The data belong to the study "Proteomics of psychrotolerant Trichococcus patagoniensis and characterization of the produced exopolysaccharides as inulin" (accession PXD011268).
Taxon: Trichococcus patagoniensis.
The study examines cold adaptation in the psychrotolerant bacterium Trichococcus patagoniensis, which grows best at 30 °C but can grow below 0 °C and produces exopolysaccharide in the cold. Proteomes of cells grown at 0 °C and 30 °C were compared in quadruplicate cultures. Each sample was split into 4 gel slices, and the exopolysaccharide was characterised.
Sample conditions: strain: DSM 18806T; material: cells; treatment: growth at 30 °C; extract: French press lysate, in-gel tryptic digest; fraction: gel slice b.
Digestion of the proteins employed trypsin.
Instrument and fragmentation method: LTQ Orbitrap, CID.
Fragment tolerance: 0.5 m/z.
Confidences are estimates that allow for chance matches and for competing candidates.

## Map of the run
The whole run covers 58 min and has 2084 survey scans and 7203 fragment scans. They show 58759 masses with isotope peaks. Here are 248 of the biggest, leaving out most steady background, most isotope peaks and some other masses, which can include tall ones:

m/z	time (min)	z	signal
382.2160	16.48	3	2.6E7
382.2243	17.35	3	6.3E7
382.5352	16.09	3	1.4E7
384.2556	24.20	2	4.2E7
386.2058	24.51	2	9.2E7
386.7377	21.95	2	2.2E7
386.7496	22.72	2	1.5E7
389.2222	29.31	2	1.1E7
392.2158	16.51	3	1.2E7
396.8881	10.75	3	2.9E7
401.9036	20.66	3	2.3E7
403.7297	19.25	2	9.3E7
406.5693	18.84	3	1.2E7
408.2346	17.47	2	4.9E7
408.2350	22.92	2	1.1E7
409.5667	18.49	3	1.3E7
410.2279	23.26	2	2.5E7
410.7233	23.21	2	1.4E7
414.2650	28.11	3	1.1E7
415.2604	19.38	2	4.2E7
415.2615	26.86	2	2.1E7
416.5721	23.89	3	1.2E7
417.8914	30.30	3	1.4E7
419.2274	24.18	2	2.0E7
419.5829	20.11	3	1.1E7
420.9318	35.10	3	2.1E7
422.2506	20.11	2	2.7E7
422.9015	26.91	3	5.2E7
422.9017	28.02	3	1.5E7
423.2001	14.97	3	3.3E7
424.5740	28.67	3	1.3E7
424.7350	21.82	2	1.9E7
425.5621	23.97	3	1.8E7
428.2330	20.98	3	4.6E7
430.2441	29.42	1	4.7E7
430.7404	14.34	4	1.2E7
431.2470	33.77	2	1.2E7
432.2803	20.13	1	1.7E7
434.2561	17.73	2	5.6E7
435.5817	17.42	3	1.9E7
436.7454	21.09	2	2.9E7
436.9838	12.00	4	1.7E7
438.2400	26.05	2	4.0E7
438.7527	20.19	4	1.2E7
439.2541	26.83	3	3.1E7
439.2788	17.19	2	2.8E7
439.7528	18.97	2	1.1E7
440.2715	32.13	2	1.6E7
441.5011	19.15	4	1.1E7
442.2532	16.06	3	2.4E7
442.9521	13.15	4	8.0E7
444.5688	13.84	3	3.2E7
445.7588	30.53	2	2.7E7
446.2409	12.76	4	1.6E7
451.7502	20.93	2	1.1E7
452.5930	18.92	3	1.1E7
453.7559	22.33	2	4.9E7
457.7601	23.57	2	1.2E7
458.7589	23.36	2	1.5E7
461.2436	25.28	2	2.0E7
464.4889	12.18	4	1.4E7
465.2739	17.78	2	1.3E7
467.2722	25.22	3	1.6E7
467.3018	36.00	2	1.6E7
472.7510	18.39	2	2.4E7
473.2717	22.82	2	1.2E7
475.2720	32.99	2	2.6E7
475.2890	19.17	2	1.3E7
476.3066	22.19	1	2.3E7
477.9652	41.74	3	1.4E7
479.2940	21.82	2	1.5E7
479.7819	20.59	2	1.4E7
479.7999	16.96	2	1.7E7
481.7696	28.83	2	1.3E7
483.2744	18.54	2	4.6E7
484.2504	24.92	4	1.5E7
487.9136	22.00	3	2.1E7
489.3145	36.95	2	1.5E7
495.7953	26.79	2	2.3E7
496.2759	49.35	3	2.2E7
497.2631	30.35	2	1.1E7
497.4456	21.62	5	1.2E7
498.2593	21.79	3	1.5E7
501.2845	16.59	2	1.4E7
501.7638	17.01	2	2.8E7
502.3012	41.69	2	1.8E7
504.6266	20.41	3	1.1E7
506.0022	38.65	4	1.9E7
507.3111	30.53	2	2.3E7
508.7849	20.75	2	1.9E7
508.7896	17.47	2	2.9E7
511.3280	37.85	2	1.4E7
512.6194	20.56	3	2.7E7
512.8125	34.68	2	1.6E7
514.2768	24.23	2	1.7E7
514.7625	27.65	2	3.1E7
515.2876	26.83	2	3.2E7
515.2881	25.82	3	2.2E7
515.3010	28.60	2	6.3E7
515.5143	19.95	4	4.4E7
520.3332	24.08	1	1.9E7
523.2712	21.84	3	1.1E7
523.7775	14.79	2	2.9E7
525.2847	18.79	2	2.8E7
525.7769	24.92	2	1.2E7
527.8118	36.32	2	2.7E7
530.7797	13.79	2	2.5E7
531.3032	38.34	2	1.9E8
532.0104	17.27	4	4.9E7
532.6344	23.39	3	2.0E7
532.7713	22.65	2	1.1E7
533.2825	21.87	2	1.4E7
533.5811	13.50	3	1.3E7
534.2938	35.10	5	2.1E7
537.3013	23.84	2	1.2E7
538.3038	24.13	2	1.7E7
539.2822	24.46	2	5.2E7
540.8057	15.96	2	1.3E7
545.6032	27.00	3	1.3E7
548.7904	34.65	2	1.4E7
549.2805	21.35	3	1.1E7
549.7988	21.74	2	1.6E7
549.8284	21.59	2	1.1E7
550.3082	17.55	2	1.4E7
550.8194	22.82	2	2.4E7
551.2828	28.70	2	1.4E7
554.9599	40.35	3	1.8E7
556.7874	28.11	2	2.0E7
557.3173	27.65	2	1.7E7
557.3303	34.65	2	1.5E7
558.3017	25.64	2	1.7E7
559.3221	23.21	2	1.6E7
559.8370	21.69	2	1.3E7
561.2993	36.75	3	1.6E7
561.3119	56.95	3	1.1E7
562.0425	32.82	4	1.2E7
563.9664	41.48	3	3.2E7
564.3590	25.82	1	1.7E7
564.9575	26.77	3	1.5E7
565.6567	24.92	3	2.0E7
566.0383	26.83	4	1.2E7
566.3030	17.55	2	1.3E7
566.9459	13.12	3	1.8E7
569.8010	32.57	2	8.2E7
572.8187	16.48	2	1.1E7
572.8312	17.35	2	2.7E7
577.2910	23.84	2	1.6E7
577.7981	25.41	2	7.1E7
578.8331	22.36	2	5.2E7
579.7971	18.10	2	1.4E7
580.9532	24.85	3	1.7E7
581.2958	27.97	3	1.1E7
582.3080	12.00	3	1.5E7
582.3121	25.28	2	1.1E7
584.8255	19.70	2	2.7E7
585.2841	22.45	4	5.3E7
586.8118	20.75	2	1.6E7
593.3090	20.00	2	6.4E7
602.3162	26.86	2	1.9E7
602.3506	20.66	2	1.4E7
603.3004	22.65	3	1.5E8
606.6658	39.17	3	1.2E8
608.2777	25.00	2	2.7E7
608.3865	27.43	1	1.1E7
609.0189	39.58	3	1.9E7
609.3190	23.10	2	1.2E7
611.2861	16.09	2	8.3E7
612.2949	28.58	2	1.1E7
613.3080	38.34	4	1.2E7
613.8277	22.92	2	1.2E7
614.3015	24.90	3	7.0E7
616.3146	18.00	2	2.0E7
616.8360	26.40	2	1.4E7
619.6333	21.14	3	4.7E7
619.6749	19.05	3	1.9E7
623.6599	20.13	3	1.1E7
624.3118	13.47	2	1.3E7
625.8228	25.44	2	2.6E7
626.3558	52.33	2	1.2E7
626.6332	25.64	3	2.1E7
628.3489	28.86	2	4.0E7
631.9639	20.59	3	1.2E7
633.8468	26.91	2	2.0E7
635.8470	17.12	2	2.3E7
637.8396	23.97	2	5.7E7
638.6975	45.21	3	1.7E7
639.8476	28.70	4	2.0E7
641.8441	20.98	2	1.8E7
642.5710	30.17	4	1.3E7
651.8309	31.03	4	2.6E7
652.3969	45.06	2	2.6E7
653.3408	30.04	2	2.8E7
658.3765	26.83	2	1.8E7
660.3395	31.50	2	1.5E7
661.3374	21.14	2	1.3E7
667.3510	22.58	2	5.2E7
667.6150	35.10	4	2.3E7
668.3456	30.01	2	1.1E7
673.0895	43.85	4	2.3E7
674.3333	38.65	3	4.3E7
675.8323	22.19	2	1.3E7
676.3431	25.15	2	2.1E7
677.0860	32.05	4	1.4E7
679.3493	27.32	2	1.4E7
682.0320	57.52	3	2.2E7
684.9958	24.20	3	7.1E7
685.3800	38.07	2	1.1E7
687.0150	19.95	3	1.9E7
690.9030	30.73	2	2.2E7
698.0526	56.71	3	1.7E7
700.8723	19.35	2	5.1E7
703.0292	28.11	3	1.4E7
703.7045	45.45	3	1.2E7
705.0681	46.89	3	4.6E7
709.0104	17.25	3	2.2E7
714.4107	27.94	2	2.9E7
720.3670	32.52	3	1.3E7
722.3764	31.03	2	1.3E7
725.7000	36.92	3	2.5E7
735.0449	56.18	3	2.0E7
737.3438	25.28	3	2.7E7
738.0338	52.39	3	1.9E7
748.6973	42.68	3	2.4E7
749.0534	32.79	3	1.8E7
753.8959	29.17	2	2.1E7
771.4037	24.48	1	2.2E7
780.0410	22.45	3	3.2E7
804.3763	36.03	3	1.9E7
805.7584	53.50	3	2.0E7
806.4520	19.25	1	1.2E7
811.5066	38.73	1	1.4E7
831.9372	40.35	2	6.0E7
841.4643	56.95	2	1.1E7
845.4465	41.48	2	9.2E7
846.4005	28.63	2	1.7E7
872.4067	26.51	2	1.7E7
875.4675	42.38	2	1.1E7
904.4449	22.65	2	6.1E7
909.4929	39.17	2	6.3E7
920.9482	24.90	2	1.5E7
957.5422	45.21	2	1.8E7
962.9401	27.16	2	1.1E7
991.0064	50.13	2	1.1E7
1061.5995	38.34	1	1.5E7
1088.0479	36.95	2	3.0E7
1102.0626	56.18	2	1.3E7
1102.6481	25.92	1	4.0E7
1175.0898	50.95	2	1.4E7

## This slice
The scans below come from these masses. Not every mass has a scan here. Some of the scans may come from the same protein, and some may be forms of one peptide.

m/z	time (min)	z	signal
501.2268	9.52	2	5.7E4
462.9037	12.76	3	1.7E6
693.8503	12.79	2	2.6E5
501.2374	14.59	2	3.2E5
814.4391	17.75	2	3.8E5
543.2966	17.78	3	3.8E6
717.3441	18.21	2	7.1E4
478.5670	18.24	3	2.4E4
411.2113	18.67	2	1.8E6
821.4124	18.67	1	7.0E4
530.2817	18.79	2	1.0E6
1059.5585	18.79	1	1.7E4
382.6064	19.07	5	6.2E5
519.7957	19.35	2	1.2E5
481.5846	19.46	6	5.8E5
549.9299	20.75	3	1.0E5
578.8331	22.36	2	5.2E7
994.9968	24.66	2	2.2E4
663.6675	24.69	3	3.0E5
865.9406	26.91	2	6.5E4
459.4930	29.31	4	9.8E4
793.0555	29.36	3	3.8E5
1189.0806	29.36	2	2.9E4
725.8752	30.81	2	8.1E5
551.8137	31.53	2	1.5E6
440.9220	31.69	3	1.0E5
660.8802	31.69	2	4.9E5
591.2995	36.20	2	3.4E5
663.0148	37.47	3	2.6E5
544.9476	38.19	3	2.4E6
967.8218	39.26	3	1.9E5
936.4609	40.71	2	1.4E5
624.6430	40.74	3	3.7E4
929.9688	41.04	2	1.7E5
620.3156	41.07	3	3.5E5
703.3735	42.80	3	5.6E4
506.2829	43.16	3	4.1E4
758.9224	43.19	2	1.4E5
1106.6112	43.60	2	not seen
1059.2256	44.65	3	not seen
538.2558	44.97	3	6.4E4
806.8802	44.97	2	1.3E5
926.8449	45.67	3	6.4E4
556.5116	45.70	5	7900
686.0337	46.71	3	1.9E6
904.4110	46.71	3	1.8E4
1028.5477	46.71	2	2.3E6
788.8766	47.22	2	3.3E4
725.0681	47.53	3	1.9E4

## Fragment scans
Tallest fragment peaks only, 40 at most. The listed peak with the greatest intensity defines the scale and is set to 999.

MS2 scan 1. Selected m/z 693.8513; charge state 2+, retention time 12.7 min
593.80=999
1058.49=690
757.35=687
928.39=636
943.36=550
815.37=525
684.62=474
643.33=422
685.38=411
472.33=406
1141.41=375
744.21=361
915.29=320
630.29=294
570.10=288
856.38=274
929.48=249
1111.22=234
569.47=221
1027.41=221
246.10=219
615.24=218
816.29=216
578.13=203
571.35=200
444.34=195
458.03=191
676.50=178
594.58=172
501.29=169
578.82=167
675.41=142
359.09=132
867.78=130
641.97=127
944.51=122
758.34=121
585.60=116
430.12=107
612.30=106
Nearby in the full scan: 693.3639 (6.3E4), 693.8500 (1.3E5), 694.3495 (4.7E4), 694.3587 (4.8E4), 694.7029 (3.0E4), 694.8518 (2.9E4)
What each peak is:
246.10  y2 +AR
643.33  y6
757.35  y7 +N
856.38  y8 +V
943.36  y9 +S
1058.49  y10 +D
593.80  y11++ +K
444.34  b4
630.29  b6 +SV
744.21  b7 +N
915.29  b9 +GN
1141.41  b11 +PE
571.35  b11++
612.30  b6-H2O
472.33  y4 or y9++
684.62  precursor-H2O++
758.34  y7 isotope
944.51  y9 isotope
Top candidate: SLKDSVNGNPEAR [0.99]

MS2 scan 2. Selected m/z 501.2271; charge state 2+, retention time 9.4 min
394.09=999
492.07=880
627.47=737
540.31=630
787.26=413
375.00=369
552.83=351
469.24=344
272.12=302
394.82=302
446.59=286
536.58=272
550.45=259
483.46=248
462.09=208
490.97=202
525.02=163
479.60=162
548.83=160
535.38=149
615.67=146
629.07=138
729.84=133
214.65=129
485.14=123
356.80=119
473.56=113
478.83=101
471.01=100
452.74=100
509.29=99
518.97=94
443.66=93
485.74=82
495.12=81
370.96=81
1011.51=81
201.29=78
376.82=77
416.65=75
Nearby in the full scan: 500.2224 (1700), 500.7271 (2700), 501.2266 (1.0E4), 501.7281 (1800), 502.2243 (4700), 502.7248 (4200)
What each peak is:
272.12  y2 +PR
540.31  y5 +PGN
627.47  y6 +S
787.26  y7 +C(cam)
394.09  y7++
443.66  y8++ +V
375.00  b3 +DVC(cam)
462.09  b4 +S
492.07  precursor-H2O++
Top candidate: DVC(cam)SPGNPR [0.99]

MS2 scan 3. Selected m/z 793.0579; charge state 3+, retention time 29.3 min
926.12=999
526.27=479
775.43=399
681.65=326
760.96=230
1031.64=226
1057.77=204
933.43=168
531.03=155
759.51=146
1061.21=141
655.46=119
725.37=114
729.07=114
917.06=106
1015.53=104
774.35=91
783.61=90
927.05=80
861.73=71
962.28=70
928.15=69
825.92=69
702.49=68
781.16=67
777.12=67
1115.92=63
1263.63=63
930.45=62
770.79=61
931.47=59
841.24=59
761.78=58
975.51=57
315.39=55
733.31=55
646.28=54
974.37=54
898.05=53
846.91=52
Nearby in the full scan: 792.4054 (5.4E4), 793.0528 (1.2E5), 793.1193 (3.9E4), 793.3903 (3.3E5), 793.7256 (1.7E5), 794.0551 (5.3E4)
What each peak is:
526.27  y5
655.46  y6 +E
841.24  y8 +DA
1015.53  y10 +SS
962.28  b8
1061.21  b9 +V
531.03  b9++
1263.63  b11 +SD
681.65  b12++ +V
725.37  b13++ +S
861.73  b16++ +SDA
926.12  b17++ +E
1031.64  b19++ +PN
1115.92  b21++ +PA
646.28  b5-NH3
774.35  b6-H2O
Top candidate: RYELTEVAVSDVSSDAEPNPAK [0.99]

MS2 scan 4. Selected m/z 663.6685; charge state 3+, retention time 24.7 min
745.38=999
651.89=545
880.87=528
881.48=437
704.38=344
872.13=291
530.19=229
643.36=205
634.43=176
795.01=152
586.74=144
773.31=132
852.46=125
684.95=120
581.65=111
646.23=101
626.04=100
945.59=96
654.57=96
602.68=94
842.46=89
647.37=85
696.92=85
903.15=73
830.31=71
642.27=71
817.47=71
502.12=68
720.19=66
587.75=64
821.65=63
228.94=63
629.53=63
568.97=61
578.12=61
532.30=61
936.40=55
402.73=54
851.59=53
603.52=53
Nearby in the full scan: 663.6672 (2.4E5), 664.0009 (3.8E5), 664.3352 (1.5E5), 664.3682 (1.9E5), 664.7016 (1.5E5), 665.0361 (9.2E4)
What each peak is:
532.30  y4
704.38  y6 +TA
817.47  y7 +L
502.12  y9++ +NA
745.38  y14++
773.31  y15++ +G
830.31  y16++ +N
880.87  y17++ +T
945.59  y18++ +E
228.94  b2 +VE
586.74  b12++
643.36  b13++ +L
851.59  b17++
821.65  y16-H2O++
872.13  y17-H2O++
634.43  b13-H2O++
684.95  b14-H2O++
Top candidate: VETNGSDGVKNALTADEIR [0.99]

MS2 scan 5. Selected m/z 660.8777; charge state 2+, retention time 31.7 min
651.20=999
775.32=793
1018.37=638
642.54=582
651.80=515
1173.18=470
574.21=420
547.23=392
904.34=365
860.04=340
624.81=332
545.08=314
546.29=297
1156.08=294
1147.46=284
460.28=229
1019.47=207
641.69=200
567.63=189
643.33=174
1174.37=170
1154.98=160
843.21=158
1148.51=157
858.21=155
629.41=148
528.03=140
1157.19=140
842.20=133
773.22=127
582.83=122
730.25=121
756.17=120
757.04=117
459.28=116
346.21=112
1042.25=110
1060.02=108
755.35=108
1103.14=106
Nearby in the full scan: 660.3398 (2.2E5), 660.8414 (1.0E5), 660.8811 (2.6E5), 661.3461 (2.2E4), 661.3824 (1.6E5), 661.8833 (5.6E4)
What each peak is:
346.21  y3 +QAK
459.28  y4 +I
730.25  y7 +AIS
858.21  y8 +Q
567.63  y10++ +YI
775.32  b7
574.21  b5-NH3
651.80  precursor-H2O++
Top candidate: SVYIQAISIQAK [0.99]

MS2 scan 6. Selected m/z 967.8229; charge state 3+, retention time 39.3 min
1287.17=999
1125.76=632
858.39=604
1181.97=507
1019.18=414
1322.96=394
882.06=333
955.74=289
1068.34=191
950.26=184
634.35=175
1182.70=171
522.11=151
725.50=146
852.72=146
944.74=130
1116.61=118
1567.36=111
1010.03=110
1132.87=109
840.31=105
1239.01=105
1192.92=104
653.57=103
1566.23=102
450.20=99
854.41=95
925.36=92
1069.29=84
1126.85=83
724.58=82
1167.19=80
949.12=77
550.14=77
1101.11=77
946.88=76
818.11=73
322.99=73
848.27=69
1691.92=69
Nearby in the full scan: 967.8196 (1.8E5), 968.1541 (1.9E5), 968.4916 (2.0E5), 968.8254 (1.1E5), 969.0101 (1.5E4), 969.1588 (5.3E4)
What each peak is:
450.20  y8++
818.11  y15++
1019.18  y19++
1068.34  y20++ +V
1125.76  y21++ +N
1181.97  y22++ +L
1239.01  y23++ +I
1287.17  y24++ +P
858.39  y24+++
1322.96  y25++ +A
882.06  y25+++
925.36  y26+++ +E
944.74  b18++
1010.03  y19-H2O++
1116.61  y21-H2O++
848.27  b8-NH3
634.35  b6-H2O or b12++
Top candidate: QEAPILNVEGDTFAVSESDEKPSIIGR [0.90]

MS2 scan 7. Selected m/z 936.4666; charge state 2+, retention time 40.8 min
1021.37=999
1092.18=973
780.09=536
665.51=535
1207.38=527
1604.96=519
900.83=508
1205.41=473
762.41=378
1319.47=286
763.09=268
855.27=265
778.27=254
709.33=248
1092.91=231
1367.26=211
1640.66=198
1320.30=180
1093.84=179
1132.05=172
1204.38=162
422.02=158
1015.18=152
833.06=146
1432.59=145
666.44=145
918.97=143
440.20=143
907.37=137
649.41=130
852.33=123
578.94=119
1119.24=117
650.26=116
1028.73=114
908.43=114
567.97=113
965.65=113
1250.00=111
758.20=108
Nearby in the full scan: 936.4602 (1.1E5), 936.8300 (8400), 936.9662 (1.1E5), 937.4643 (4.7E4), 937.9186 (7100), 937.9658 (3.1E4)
What each peak is:
665.51  y5
778.27  y6 +I
907.37  y7 +E
1021.37  y8 +N
1092.18  y9 +A
1205.41  y10 +I
1319.47  y11 +N
1432.59  y12 +L
1604.96  y14 +GD
852.33  y15++ +V
900.83  y16++ +P
440.20  b5
780.09  b8 +LNI
1207.38  b12
1640.66  b15 +C(cam)C(cam)I
422.02  b5-H2O
649.41  b7-H2O
762.41  b8-H2O
666.44  y5 isotope
1320.30  y11 isotope
Top candidate: APVGDLNIANEIC(cam)C(cam)IGR [0.99]

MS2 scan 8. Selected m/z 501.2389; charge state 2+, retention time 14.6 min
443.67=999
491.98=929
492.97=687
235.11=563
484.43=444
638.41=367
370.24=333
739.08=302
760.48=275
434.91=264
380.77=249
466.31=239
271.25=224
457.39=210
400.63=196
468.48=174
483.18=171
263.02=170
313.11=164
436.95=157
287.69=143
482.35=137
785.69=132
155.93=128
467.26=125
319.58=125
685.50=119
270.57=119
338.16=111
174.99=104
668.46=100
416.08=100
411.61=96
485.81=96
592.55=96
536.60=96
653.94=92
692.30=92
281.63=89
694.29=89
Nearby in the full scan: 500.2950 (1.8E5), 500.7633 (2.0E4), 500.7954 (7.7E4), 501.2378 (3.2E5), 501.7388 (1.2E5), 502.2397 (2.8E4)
What each peak is:
174.99  y1 +R
338.16  y2 +Y
466.31  y3 +K
638.41  y5 +GD
739.08  y6 +T
370.24  y6++
443.67  y7++ +F
263.02  b2 +DF
235.11  a2
491.98  precursor-H2O++
Top candidate: DFTGDKYR [0.99]

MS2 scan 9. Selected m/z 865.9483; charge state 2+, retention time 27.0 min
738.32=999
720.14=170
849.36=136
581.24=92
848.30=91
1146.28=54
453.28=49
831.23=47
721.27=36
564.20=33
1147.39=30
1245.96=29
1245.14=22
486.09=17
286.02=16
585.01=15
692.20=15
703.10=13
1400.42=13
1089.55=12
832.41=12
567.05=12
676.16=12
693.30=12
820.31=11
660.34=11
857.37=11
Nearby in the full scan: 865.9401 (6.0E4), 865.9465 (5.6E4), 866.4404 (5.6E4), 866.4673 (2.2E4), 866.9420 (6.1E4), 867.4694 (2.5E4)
What each peak is:
1146.28  y11
1400.42  b14
567.05  b6-H2O
1147.39  y11 isotope
Top candidate: VASDIVGSENVITDSPK [0.90]

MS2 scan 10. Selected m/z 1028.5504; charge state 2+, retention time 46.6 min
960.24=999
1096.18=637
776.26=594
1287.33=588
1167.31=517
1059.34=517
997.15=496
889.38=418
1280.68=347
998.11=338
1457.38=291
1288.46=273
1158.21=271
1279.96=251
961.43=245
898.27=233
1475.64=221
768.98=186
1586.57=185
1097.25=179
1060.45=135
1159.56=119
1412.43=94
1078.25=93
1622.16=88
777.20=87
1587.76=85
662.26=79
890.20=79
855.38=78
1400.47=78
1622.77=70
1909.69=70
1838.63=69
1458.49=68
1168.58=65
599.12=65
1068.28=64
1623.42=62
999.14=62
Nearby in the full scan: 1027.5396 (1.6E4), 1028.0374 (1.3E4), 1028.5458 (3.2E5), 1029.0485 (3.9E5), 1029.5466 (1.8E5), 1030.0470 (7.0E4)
What each peak is:
662.26  y6
776.26  y7 +N
889.38  y8 +I
960.24  y9 +A
1059.34  y10 +V
1158.21  y11 +V
1287.33  y12 +E
1400.47  y13 +I
1457.38  y14 +G
1586.57  y15 +E
599.12  b5
768.98  b7 +GI
898.27  b8 +E
997.15  b9 +V
1096.18  b10 +V
1167.31  b11 +A
1280.68  b12 +I
1622.77  b15 +NDL
1838.63  b17 +TD
1909.69  b18 +A
1078.25  b10-H2O
1068.28  a10
777.20  y7 isotope
890.20  y8 isotope
961.43  y9 isotope
998.11  b9 isotope
1060.45  y10 isotope
1097.25  b10 isotope
1288.46  y12 isotope
1458.49  y14 isotope
1587.76  y15 isotope
Top candidate: IQEVEGIEVVAINDLTDAK [0.99]

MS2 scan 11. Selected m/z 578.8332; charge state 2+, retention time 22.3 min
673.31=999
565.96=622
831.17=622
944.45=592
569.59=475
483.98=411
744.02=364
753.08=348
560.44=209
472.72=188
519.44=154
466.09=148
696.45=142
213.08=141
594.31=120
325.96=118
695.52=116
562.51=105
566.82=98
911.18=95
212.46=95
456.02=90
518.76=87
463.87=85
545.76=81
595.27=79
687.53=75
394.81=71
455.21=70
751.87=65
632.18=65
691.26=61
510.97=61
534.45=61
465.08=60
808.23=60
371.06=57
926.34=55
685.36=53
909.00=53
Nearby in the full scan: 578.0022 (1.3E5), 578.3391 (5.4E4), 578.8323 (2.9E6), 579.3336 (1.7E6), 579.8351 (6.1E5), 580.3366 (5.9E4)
What each peak is:
673.31  y7
744.02  y8 +A
831.17  y9 +S
944.45  y10 +L
472.72  y10++
213.08  b2 +VL
325.96  b3 +L
483.98  b5 +SA
911.18  b10
926.34  y10-H2O
466.09  b5-H2O
691.26  b8-H2O
456.02  a5
569.59  precursor-H2O++
Top candidate: VLLSAPAGSDVK [0.90]

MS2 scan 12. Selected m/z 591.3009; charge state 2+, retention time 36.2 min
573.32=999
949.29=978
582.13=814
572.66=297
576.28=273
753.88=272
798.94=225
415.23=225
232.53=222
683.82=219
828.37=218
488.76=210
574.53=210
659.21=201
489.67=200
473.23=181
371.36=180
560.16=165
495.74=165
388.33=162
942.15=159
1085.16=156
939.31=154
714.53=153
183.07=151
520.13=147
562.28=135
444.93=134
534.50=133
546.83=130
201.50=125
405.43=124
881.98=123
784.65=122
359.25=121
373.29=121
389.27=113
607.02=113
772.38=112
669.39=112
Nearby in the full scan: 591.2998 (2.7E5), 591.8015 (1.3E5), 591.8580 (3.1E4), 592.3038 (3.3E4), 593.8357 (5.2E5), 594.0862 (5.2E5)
What each peak is:
373.29  y3 +LLK
949.29  y9
520.13  b5
573.32  b6-H2O
582.13  precursor-H2O++
Top candidate: TMEGTAMSLLK [0.85]; alternatively none of these [0.15]

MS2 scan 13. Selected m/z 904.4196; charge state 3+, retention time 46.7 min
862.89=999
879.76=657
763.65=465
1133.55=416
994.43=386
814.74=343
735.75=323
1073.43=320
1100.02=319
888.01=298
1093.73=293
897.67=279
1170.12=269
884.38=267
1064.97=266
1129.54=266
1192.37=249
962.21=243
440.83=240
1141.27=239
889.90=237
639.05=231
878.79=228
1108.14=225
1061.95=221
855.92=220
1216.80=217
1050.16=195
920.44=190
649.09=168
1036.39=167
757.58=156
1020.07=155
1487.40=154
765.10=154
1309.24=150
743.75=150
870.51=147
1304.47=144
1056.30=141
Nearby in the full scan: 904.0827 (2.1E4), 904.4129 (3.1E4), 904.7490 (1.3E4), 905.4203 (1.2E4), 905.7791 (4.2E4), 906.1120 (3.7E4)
What each peak is: no ion series assigned
Top candidate: not identified

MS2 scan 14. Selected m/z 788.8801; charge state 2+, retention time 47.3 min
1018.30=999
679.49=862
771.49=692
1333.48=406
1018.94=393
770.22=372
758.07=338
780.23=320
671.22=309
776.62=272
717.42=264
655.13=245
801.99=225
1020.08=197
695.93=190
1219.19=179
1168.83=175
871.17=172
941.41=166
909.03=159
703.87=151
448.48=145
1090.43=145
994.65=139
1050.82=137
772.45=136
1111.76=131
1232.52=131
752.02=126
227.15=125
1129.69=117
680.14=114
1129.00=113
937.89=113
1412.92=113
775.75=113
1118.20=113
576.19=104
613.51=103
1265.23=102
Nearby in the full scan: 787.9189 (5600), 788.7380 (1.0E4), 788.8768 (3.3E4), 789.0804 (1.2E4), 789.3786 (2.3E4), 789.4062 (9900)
What each peak is:
758.07  y6
871.17  y7 +L
1018.30  y8 +F
1219.19  y10 +NS
1333.48  y11 +N
801.99  b7-NH3
Top candidate: NENNSFLFYGLMK [0.99]

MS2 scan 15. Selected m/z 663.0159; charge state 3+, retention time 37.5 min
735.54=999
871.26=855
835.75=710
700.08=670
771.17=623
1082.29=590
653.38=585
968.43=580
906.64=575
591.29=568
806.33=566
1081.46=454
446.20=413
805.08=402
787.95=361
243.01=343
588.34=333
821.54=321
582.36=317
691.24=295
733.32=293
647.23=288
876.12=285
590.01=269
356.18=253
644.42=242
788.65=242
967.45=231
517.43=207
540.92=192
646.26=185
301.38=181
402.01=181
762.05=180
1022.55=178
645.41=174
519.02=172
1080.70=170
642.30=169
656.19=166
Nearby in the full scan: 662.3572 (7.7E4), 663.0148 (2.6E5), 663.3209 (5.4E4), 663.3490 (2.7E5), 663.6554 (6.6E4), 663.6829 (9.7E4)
What each peak is:
446.20  y4
517.43  y5 +A
588.34  y6 +A
806.33  y8 +FA
591.29  b11++
700.08  b13++ +FA
835.75  b16++ +AAE
871.26  b17++ +A
642.30  y7-NH3
691.24  b13-H2O++
Top candidate: KAQTPEEVQGLFAAAEAAR [0.90]

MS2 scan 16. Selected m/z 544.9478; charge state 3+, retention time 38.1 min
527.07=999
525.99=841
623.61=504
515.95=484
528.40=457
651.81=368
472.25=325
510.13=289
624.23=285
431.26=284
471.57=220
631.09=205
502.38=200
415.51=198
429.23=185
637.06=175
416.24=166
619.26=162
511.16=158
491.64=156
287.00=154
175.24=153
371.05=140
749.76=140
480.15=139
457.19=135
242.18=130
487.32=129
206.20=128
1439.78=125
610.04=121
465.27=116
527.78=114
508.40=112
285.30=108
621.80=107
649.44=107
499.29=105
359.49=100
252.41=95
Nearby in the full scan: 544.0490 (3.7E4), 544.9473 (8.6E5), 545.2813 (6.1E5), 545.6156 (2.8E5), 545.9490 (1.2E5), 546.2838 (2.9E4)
What each peak is: no ion series assigned
Top candidate: unknown

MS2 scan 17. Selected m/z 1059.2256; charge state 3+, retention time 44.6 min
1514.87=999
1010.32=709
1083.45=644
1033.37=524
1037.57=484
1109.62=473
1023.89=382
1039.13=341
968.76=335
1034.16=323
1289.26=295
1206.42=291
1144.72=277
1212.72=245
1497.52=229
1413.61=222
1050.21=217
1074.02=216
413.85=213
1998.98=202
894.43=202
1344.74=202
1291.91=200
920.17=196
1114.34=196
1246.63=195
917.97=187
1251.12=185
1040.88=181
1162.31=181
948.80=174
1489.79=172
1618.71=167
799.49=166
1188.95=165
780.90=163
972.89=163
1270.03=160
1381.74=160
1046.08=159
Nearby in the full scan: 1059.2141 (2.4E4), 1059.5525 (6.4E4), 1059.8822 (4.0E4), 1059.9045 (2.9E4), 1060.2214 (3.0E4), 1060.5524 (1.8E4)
What each peak is:
799.49  y7
1010.32  y9 +PN
1109.62  y10 +V
1039.13  y18++
1289.26  y22++
1618.71  b14
948.80  b16++ +YD
1083.45  b19++ +GIV
1188.95  b21++ +PN
1344.74  b24++ +PTI
1514.87  b27++ +QNV
968.76  b17-H2O++
Top candidate: VSALLDKEEIEYDIYDGIVPNPTIQNVK [0.90]

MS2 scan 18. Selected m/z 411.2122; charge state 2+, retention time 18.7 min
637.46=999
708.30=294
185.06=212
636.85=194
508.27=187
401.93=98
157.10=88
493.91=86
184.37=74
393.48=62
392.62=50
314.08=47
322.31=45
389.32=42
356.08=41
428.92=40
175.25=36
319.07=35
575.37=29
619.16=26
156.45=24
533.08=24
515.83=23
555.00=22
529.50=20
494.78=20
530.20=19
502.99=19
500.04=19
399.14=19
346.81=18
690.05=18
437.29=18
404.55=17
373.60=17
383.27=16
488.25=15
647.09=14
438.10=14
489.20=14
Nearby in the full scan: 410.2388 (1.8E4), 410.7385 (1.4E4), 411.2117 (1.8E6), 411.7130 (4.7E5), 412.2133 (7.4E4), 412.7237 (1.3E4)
What each peak is:
175.25  y1 +R
322.31  y2 +F
508.27  y4 +DA
637.46  y5 +E
319.07  y5++
708.30  y6 +A
185.06  b2 +IA
314.08  b3 +E
157.10  a2 or y1-H2O
401.93  precursor-H2O++
Top candidate: IAEDAFR [0.99]

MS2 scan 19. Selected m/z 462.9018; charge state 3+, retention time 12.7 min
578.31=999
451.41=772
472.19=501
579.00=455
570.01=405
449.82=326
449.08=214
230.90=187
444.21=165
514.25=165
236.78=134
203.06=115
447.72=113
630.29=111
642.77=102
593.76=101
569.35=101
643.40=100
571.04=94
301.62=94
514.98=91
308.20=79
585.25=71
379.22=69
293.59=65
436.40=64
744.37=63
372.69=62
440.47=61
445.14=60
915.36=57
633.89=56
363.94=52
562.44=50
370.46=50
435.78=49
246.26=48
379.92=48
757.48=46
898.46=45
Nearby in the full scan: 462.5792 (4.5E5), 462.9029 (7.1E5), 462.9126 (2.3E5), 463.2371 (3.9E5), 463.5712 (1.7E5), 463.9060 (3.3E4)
Same neutral mass as scan 1, at another charge and at about the same time. Shared peaks include scan 1's b4, b6, b7, b9, y2, y6, y7 and y11++.
What each peak is:
246.26  y2 +AR
472.19  y4 +PE
236.78  y4++
293.59  y5++ +N
643.40  y6 +G
757.48  y7 +N
379.22  y7++
593.76  y11++
444.21  b4
630.29  b6 +SV
744.37  b7 +N
372.69  b7++
915.36  b9 +GN
569.35  y5-NH3
514.25  b5-NH3
898.46  b9-NH3
445.14  b4 isotope
Top candidate: SLKDSVNGNPEAR [0.99]

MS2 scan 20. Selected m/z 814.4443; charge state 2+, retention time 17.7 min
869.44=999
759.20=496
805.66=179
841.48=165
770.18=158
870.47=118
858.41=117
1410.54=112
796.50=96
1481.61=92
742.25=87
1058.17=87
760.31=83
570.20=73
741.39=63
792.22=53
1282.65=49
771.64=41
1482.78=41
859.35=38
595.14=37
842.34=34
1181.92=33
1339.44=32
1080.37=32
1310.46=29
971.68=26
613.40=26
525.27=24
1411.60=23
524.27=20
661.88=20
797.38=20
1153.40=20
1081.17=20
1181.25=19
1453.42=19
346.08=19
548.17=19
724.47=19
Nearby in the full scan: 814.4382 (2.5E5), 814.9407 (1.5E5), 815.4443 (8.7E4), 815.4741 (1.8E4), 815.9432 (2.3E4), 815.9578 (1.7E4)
What each peak is:
346.08  y4
548.17  y6 +TT
759.20  y8 +PN
858.41  y9 +V
1058.17  y11 +SI
570.20  b6
770.18  b8 +SI
869.44  b9 +V
1080.37  b11 +PN
1282.65  b13 +TT
1339.44  b14 +G
1410.54  b15 +A
1481.61  b16 +A
742.25  y8-NH3 or a8
760.31  y8 isotope
859.35  y9 isotope
870.47  b9 isotope
1081.17  b11 isotope
1411.60  b15 isotope
1482.78  b16 isotope
Top candidate: ARAAAESIVPNTTGAAK [0.99]

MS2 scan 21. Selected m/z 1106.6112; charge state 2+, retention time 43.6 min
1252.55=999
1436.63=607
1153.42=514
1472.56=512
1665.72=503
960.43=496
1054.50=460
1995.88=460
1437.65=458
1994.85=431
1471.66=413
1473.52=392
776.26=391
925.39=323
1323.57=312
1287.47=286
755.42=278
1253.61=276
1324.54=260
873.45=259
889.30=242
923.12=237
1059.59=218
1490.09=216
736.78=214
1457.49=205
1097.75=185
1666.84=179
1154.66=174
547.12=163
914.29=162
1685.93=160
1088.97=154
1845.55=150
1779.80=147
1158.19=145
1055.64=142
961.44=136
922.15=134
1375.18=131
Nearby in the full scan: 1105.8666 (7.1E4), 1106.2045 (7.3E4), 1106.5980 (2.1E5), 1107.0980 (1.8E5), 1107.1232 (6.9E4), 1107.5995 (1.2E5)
Against scan 10, this peptide measures about 156.12 Da heavier. Shared peaks include that scan's y7, y8, y9, y10, y12 and y14. Shifted by that mass: that scan's b5 to 755.42 (b6 here), b7 to 925.39 (b8 here), b8 to 1054.50 (b9 here), b9 to 1153.42 (b10 here), b10 to 1252.55 (b11 here).
What each peak is:
547.12  y5
776.26  y7 +ND
889.30  y8 +I
960.43  y9 +A
1059.59  y10 +V
1287.47  y12 +EV
1457.49  y14 +GI
1685.93  y16 +VE
755.42  b6
925.39  b8 +GI
1054.50  b9 +E
1153.42  b10 +V
1252.55  b11 +V
1323.57  b12 +A
1436.63  b13 +I
1665.72  b15 +ND
1994.85  b18 +LTD
1097.75  precursor-H2O++
961.44  y9 isotope
1055.64  b9 isotope
1253.61  b11 isotope
1324.54  b12 isotope
1437.65  b13 isotope
1666.84  b15 isotope
1995.88  b18 isotope
Top candidate: RIQEVEGIEVVAINDLTDAK [0.90]

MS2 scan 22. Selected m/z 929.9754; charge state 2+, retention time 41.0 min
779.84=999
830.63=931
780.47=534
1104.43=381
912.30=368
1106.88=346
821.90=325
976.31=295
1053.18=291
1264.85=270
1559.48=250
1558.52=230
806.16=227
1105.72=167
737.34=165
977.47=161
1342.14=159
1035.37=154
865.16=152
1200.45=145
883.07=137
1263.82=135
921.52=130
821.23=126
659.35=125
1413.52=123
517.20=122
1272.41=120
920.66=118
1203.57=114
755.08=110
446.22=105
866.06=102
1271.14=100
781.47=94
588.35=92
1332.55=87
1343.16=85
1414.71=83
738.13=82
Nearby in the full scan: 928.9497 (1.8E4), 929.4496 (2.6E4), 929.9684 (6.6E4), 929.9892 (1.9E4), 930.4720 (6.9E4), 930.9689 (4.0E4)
Compared with scan 15, the neutral mass is about 128.09 Da lighter. Shared peaks include scan 15's y4, y5, y6 and y8.
What each peak is:
446.22  y4
517.20  y5 +A
588.35  y6 +A
659.35  y7 +A
806.16  y8 +F
976.31  y10 +GL
1104.43  y11 +Q
1203.57  y12 +V
1332.55  y13 +E
1558.52  y15 +PE
779.84  y15++
830.63  y16++ +T
755.08  b7
883.07  b8 +Q
1053.18  b10 +GL
1200.45  b11 +F
1413.52  b14 +AAA
865.16  b8-H2O
1035.37  b10-H2O
920.66  precursor-H2O++
977.47  y10 isotope
1414.71  b14 isotope
1559.48  y15 isotope
Top candidate: AQTPEEVQGLFAAAEAAR [0.99]

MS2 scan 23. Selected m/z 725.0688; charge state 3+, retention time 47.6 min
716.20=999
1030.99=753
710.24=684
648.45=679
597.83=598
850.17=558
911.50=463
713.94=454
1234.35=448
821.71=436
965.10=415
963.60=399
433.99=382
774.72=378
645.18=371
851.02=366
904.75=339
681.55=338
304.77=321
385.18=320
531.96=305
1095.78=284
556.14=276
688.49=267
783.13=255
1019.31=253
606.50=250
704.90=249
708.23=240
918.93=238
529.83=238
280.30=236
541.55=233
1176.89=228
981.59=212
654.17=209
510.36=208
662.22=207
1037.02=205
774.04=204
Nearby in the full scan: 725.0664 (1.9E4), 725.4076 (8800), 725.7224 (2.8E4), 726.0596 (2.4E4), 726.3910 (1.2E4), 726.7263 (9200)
What each peak is: no ion series assigned
Top candidate: unassigned

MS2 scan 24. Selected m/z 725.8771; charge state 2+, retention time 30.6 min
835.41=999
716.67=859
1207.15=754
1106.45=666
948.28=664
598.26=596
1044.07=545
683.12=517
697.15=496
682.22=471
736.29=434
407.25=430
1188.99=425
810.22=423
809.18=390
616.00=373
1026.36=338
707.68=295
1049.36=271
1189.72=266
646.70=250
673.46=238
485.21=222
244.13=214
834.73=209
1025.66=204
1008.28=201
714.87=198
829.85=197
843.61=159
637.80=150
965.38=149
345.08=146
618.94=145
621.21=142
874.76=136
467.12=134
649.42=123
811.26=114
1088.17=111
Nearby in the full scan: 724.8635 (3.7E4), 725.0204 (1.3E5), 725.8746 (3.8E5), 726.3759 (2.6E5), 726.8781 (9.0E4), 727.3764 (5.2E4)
What each peak is:
244.13  y2 +PK
407.25  y3 +Y
621.21  y5 +TI
736.29  y6 +D
835.41  y7 +V
948.28  y8 +I
1049.36  y9 +T
1106.45  y10 +G
646.70  y12++ +GE
345.08  b4
616.00  b7 +GTI
637.80  y12-H2O++
485.21  b6-H2O
697.15  b8-H2O
1026.36  b11-H2O
716.67  precursor-H2O++
Top candidate: ASGEGTIVDTIYPK [0.99]

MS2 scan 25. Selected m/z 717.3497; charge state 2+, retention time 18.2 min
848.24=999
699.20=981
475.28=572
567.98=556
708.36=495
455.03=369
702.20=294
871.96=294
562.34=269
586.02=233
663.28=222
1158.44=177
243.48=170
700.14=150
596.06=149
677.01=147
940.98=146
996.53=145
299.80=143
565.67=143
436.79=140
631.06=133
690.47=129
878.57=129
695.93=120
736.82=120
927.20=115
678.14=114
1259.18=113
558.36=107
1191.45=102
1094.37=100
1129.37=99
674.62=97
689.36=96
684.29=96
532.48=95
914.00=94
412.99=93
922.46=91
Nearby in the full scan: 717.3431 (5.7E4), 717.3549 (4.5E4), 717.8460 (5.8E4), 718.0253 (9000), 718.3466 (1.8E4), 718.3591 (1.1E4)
What each peak is:
475.28  y4
562.34  y5 +S
663.28  y6 +T
848.24  y8 +QG
1191.45  y11 +TEL
455.03  b4-H2O
558.36  a5
708.36  precursor-H2O++
Top candidate: ELTELQGTSGNER [0.99]

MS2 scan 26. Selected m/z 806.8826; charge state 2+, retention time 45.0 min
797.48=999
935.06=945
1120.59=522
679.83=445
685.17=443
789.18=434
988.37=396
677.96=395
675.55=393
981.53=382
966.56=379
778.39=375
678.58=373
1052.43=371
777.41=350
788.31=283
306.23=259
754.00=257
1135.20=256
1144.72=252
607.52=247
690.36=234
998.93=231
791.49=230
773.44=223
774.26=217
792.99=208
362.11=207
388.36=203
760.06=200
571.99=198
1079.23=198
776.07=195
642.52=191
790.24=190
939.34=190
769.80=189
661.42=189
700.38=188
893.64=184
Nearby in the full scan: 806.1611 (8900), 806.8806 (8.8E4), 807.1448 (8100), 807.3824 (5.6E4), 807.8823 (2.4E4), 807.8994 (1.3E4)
What each peak is:
607.52  y5
678.58  y6 +A
791.49  y7 +I
1120.59  y10 +LSE
362.11  b3 +VFD
661.42  y6-NH3
773.44  y7-H2O
797.48  precursor-H2O++
Top candidate: VFDMLSEIAESDTR [0.90]

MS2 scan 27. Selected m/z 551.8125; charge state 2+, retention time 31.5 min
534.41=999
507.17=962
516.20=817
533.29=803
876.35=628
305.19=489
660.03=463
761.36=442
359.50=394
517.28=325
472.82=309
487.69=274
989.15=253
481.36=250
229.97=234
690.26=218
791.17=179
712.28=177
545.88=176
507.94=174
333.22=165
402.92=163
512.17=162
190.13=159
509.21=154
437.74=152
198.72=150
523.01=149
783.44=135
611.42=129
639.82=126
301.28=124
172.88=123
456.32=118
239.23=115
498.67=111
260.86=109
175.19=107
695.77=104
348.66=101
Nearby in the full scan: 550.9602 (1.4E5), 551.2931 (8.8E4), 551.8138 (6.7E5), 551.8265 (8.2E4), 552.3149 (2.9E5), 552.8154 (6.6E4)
What each peak is: no ion series assigned
Top candidate: unknown

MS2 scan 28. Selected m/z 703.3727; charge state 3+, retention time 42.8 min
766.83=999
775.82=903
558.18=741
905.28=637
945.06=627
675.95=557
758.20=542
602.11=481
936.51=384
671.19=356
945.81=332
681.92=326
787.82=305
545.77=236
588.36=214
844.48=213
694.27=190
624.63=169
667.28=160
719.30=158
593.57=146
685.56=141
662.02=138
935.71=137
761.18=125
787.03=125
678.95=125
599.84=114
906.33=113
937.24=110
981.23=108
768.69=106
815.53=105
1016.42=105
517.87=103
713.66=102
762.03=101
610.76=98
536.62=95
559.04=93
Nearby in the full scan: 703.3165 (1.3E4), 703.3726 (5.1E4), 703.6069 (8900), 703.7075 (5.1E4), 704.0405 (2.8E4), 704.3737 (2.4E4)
What each peak is:
558.18  y5
671.19  y6 +I
758.20  y7 +S
545.77  b10++
675.95  b12++ +LF
719.30  b13++ +S
775.82  b14++ +I
945.81  b17++ +PEN
536.62  b10-H2O++
602.11  y11++ or b11++
905.28  y8 or b8
559.04  y5 isotope
Top candidate: YGENKTVIQGLFSIPENAK [0.90]

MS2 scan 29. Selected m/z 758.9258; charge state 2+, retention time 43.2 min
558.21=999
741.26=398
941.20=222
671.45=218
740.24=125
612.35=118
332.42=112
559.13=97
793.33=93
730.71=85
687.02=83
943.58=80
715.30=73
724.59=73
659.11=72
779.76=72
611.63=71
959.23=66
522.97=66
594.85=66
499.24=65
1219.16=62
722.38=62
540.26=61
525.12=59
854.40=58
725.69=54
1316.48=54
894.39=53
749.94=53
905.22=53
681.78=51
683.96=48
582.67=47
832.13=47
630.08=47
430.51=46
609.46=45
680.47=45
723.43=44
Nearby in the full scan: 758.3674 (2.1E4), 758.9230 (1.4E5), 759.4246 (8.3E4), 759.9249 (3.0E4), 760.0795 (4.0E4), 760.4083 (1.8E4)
What each peak is:
332.42  y3 +NAK
558.21  y5 +PE
671.45  y6 +I
659.11  y12++
499.24  b5
612.35  b6 +L
540.26  y5-H2O
740.24  y7-H2O
741.26  b7-H2O or y7-NH3
749.94  precursor-H2O++
559.13  y5 isotope
Top candidate: TVIQGLFSIPENAK [0.90]

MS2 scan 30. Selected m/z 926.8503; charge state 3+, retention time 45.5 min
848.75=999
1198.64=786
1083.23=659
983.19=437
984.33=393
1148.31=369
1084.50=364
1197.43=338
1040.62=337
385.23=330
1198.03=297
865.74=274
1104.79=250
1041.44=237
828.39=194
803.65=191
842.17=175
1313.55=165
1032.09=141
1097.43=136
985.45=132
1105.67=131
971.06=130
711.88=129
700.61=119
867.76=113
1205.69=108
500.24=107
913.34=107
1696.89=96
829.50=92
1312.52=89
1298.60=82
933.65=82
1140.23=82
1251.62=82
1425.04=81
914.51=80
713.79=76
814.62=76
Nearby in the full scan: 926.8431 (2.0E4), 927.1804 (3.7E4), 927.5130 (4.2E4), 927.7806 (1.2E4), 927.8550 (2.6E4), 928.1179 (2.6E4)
What each peak is:
385.23  y3 +IPR
500.24  y4 +D
828.39  y7 +KAE
1097.43  y10 +LGV
1313.55  y12 +SE
713.79  y13++ +I
848.75  y16++ +PAT
933.65  y18++ +GI
983.19  y19++ +V
1040.62  y20++ +D
1104.79  y21++ +K
1148.31  y22++ +S
803.65  y23+++ +L
865.74  y25+++ +AD
814.62  b8
913.34  b9 +V
1083.23  b11 +GI
1251.62  b13 +PA
1140.23  b23++
1197.43  b24++ +D
829.50  y7 isotope
Top candidate: AIADLSKDVGIPATISELGVKAEDIPR [0.99]

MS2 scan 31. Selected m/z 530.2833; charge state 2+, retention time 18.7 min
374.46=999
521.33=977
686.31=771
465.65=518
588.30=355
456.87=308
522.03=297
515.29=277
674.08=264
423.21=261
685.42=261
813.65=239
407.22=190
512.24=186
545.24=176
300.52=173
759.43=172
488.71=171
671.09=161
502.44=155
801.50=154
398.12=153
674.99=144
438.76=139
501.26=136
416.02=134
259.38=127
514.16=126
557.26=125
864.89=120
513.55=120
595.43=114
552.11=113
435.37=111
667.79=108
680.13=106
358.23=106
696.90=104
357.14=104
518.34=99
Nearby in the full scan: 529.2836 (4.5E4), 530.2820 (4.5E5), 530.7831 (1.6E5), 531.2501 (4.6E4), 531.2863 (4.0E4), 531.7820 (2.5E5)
What each peak is:
515.29  y4
685.42  y6 +GI
407.22  y7++ +Q
456.87  y8++ +V
545.24  b5
357.14  b3-H2O
358.23  b3-NH3
521.33  precursor-H2O++
Top candidate: FVQGIENPR [0.99]

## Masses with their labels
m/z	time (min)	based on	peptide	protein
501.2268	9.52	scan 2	DVC(cam)SPGNPR	Lactaldehyde reductase (A0A2T5IK45)
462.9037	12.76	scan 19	SLKDSVNGNPEAR	Lactaldehyde reductase (A0A2T5IK45)
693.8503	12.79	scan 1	SLKDSVNGNPEAR	Lactaldehyde reductase (A0A2T5IK45)
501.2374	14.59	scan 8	DFTGDKYR	Lactaldehyde reductase (A0A2T5IK45)
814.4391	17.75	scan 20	ARAAAESIVPNTTGAAK	Glyceraldehyde-3-phosphate dehydrogenase (A0A2T5IN64)
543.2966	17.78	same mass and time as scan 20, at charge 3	ARAAAESIVPNTTGAAK	Glyceraldehyde-3-phosphate dehydrogenase (A0A2T5IN64)
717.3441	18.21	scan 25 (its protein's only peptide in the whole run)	ELTELQGTSGNER	Glutamyl aminopeptidase (A0A2T5IQW5) (rests on one peptide)
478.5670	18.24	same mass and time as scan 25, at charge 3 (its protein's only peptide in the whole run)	ELTELQGTSGNER	Glutamyl aminopeptidase (A0A2T5IQW5) (rests on one peptide)
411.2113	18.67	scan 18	IAEDAFR	Lactaldehyde reductase (A0A2T5IK45)
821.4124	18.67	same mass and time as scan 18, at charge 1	IAEDAFR	Lactaldehyde reductase (A0A2T5IK45)
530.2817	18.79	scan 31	FVQGIENPR	plsX
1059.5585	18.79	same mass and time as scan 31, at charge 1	FVQGIENPR	plsX
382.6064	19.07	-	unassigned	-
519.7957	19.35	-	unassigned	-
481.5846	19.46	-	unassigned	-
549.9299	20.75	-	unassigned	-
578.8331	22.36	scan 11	VLLSAPAGSDVK	Glyceraldehyde-3-phosphate dehydrogenase (A0A2T5IN64)
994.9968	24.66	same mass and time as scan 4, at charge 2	VETNGSDGVKNALTADEIR	PTS system D-fructose-specific IIA component (F1P-forming) (Frc family) /PTS system D-fructose-specific IIB component (F1P-forming) (Frc family) /PTS system D-fructose-specific IIC component (F1P-f... (A0A2T5I8B6)
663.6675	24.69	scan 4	VETNGSDGVKNALTADEIR	PTS system D-fructose-specific IIA component (F1P-forming) (Frc family) /PTS system D-fructose-specific IIB component (F1P-forming) (Frc family) /PTS system D-fructose-specific IIC component (F1P-f... (A0A2T5I8B6)
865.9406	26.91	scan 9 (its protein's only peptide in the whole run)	VASDIVGSENVITDSPK	Amidohydrolase (A0A2T5IF06) (rests on one peptide)
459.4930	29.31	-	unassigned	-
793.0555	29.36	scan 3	RYELTEVAVSDVSSDAEPNPAK	Zinc transport system substrate-binding protein (A0A2T5IPC5)
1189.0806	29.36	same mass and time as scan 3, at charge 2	RYELTEVAVSDVSSDAEPNPAK	Zinc transport system substrate-binding protein (A0A2T5IPC5)
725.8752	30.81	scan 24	ASGEGTIVDTIYPK	murA
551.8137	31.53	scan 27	unassigned	-
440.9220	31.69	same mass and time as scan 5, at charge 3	SVYIQAISIQAK	Citrate synthase (A0A2T5IRC6)
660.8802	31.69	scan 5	SVYIQAISIQAK	Citrate synthase (A0A2T5IRC6)
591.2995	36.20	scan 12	TMEGTAMSLLK	plsX
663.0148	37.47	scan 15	KAQTPEEVQGLFAAAEAAR	PTS system D-fructose-specific IIA component (F1P-forming) (Frc family) /PTS system D-fructose-specific IIB component (F1P-forming) (Frc family) /PTS system D-fructose-specific IIC component (F1P-f... (A0A2T5I8B6)
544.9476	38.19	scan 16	unassigned	-
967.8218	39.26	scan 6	QEAPILNVEGDTFAVSESDEKPSIIGR	PTS system D-fructose-specific IIA component (F1P-forming) (Frc family) /PTS system D-fructose-specific IIB component (F1P-forming) (Frc family) /PTS system D-fructose-specific IIC component (F1P-f... (A0A2T5I8B6)
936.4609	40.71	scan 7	APVGDLNIANEIC(cam)C(cam)IGR	Type I restriction enzyme S subunit (A0A2T5IL04)
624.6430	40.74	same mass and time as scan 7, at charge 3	APVGDLNIANEIC(cam)C(cam)IGR	Type I restriction enzyme S subunit (A0A2T5IL04)
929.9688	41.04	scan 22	AQTPEEVQGLFAAAEAAR	PTS system D-fructose-specific IIA component (F1P-forming) (Frc family) /PTS system D-fructose-specific IIB component (F1P-forming) (Frc family) /PTS system D-fructose-specific IIC component (F1P-f... (A0A2T5I8B6)
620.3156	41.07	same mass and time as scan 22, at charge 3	AQTPEEVQGLFAAAEAAR	PTS system D-fructose-specific IIA component (F1P-forming) (Frc family) /PTS system D-fructose-specific IIB component (F1P-forming) (Frc family) /PTS system D-fructose-specific IIC component (F1P-f... (A0A2T5I8B6)
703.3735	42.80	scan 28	YGENKTVIQGLFSIPENAK	DNA repair protein RecN (A0A2T5IKI4)
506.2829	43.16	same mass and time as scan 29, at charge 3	TVIQGLFSIPENAK	DNA repair protein RecN (A0A2T5IKI4)
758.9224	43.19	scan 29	TVIQGLFSIPENAK	DNA repair protein RecN (A0A2T5IKI4)
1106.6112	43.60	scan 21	RIQEVEGIEVVAINDLTDAK	Glyceraldehyde-3-phosphate dehydrogenase (A0A2T5IN64)
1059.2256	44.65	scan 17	VSALLDKEEIEYDIYDGIVPNPTIQNVK	Lactaldehyde reductase (A0A2T5IK45)
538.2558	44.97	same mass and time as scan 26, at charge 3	VFDMLSEIAESDTR	Citrate synthase (A0A2T5IRC6)
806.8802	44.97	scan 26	VFDMLSEIAESDTR	Citrate synthase (A0A2T5IRC6)
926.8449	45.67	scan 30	AIADLSKDVGIPATISELGVKAEDIPR	Lactaldehyde reductase (A0A2T5IK45)
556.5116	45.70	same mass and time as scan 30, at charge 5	AIADLSKDVGIPATISELGVKAEDIPR	Lactaldehyde reductase (A0A2T5IK45)
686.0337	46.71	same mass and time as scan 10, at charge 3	IQEVEGIEVVAINDLTDAK	Glyceraldehyde-3-phosphate dehydrogenase (A0A2T5IN64)
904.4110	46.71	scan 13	unassigned	-
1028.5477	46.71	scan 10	IQEVEGIEVVAINDLTDAK	Glyceraldehyde-3-phosphate dehydrogenase (A0A2T5IN64)
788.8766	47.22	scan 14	NENNSFLFYGLMK	Type I restriction enzyme S subunit (A0A2T5IL04)
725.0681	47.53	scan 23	unassigned	-

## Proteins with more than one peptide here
- Scans 1, 2, 8, 17, 18, 19 and 30: 6 peptides of Lactaldehyde reductase (C8U37_110110, A0A2T5IK45). These scans cover residues 50-77, 227-239, 293-300 and 326-368 of its 383 residues.
- Scans 4, 6, 15 and 22: 4 peptides of PTS system D-fructose-specific IIA component (F1P-forming) (Frc family) /PTS system D-fructose-specific IIB component (F1P-forming) (Frc family) /PTS system D-fructose-specific IIC component (F1P-f... (C8U37_1321, A0A2T5I8B6). These scans cover residues 135-153, 211-229 and 274-300 of its 633 residues.
- Scans 5 and 26: 2 peptides of Citrate synthase (C8U37_101224, A0A2T5IRC6). These scans cover residues 116-127 and 226-239 of its 382 residues.
- Scans 7 and 14: 2 peptides of Type I restriction enzyme S subunit (C8U37_10868, A0A2T5IL04). These scans cover residues 295-311 and 320-332 of its 414 residues.
- Scans 10, 11, 20 and 21: 4 peptides of Glyceraldehyde-3-phosphate dehydrogenase (C8U37_105161, A0A2T5IN64). These scans cover residues 20-39, 117-128 and 199-215 of its 333 residues.
- Scans 12 and 31: 2 peptides of Phosphate acyltransferase (plsX, A0A2T5IAE9). These scans cover residues 169-177 and 239-249 of its 346 residues.
- Scans 28 and 29: 2 peptides of DNA repair protein RecN (C8U37_10989, A0A2T5IKI4). These scans cover residues 57-75 of its 566 residues.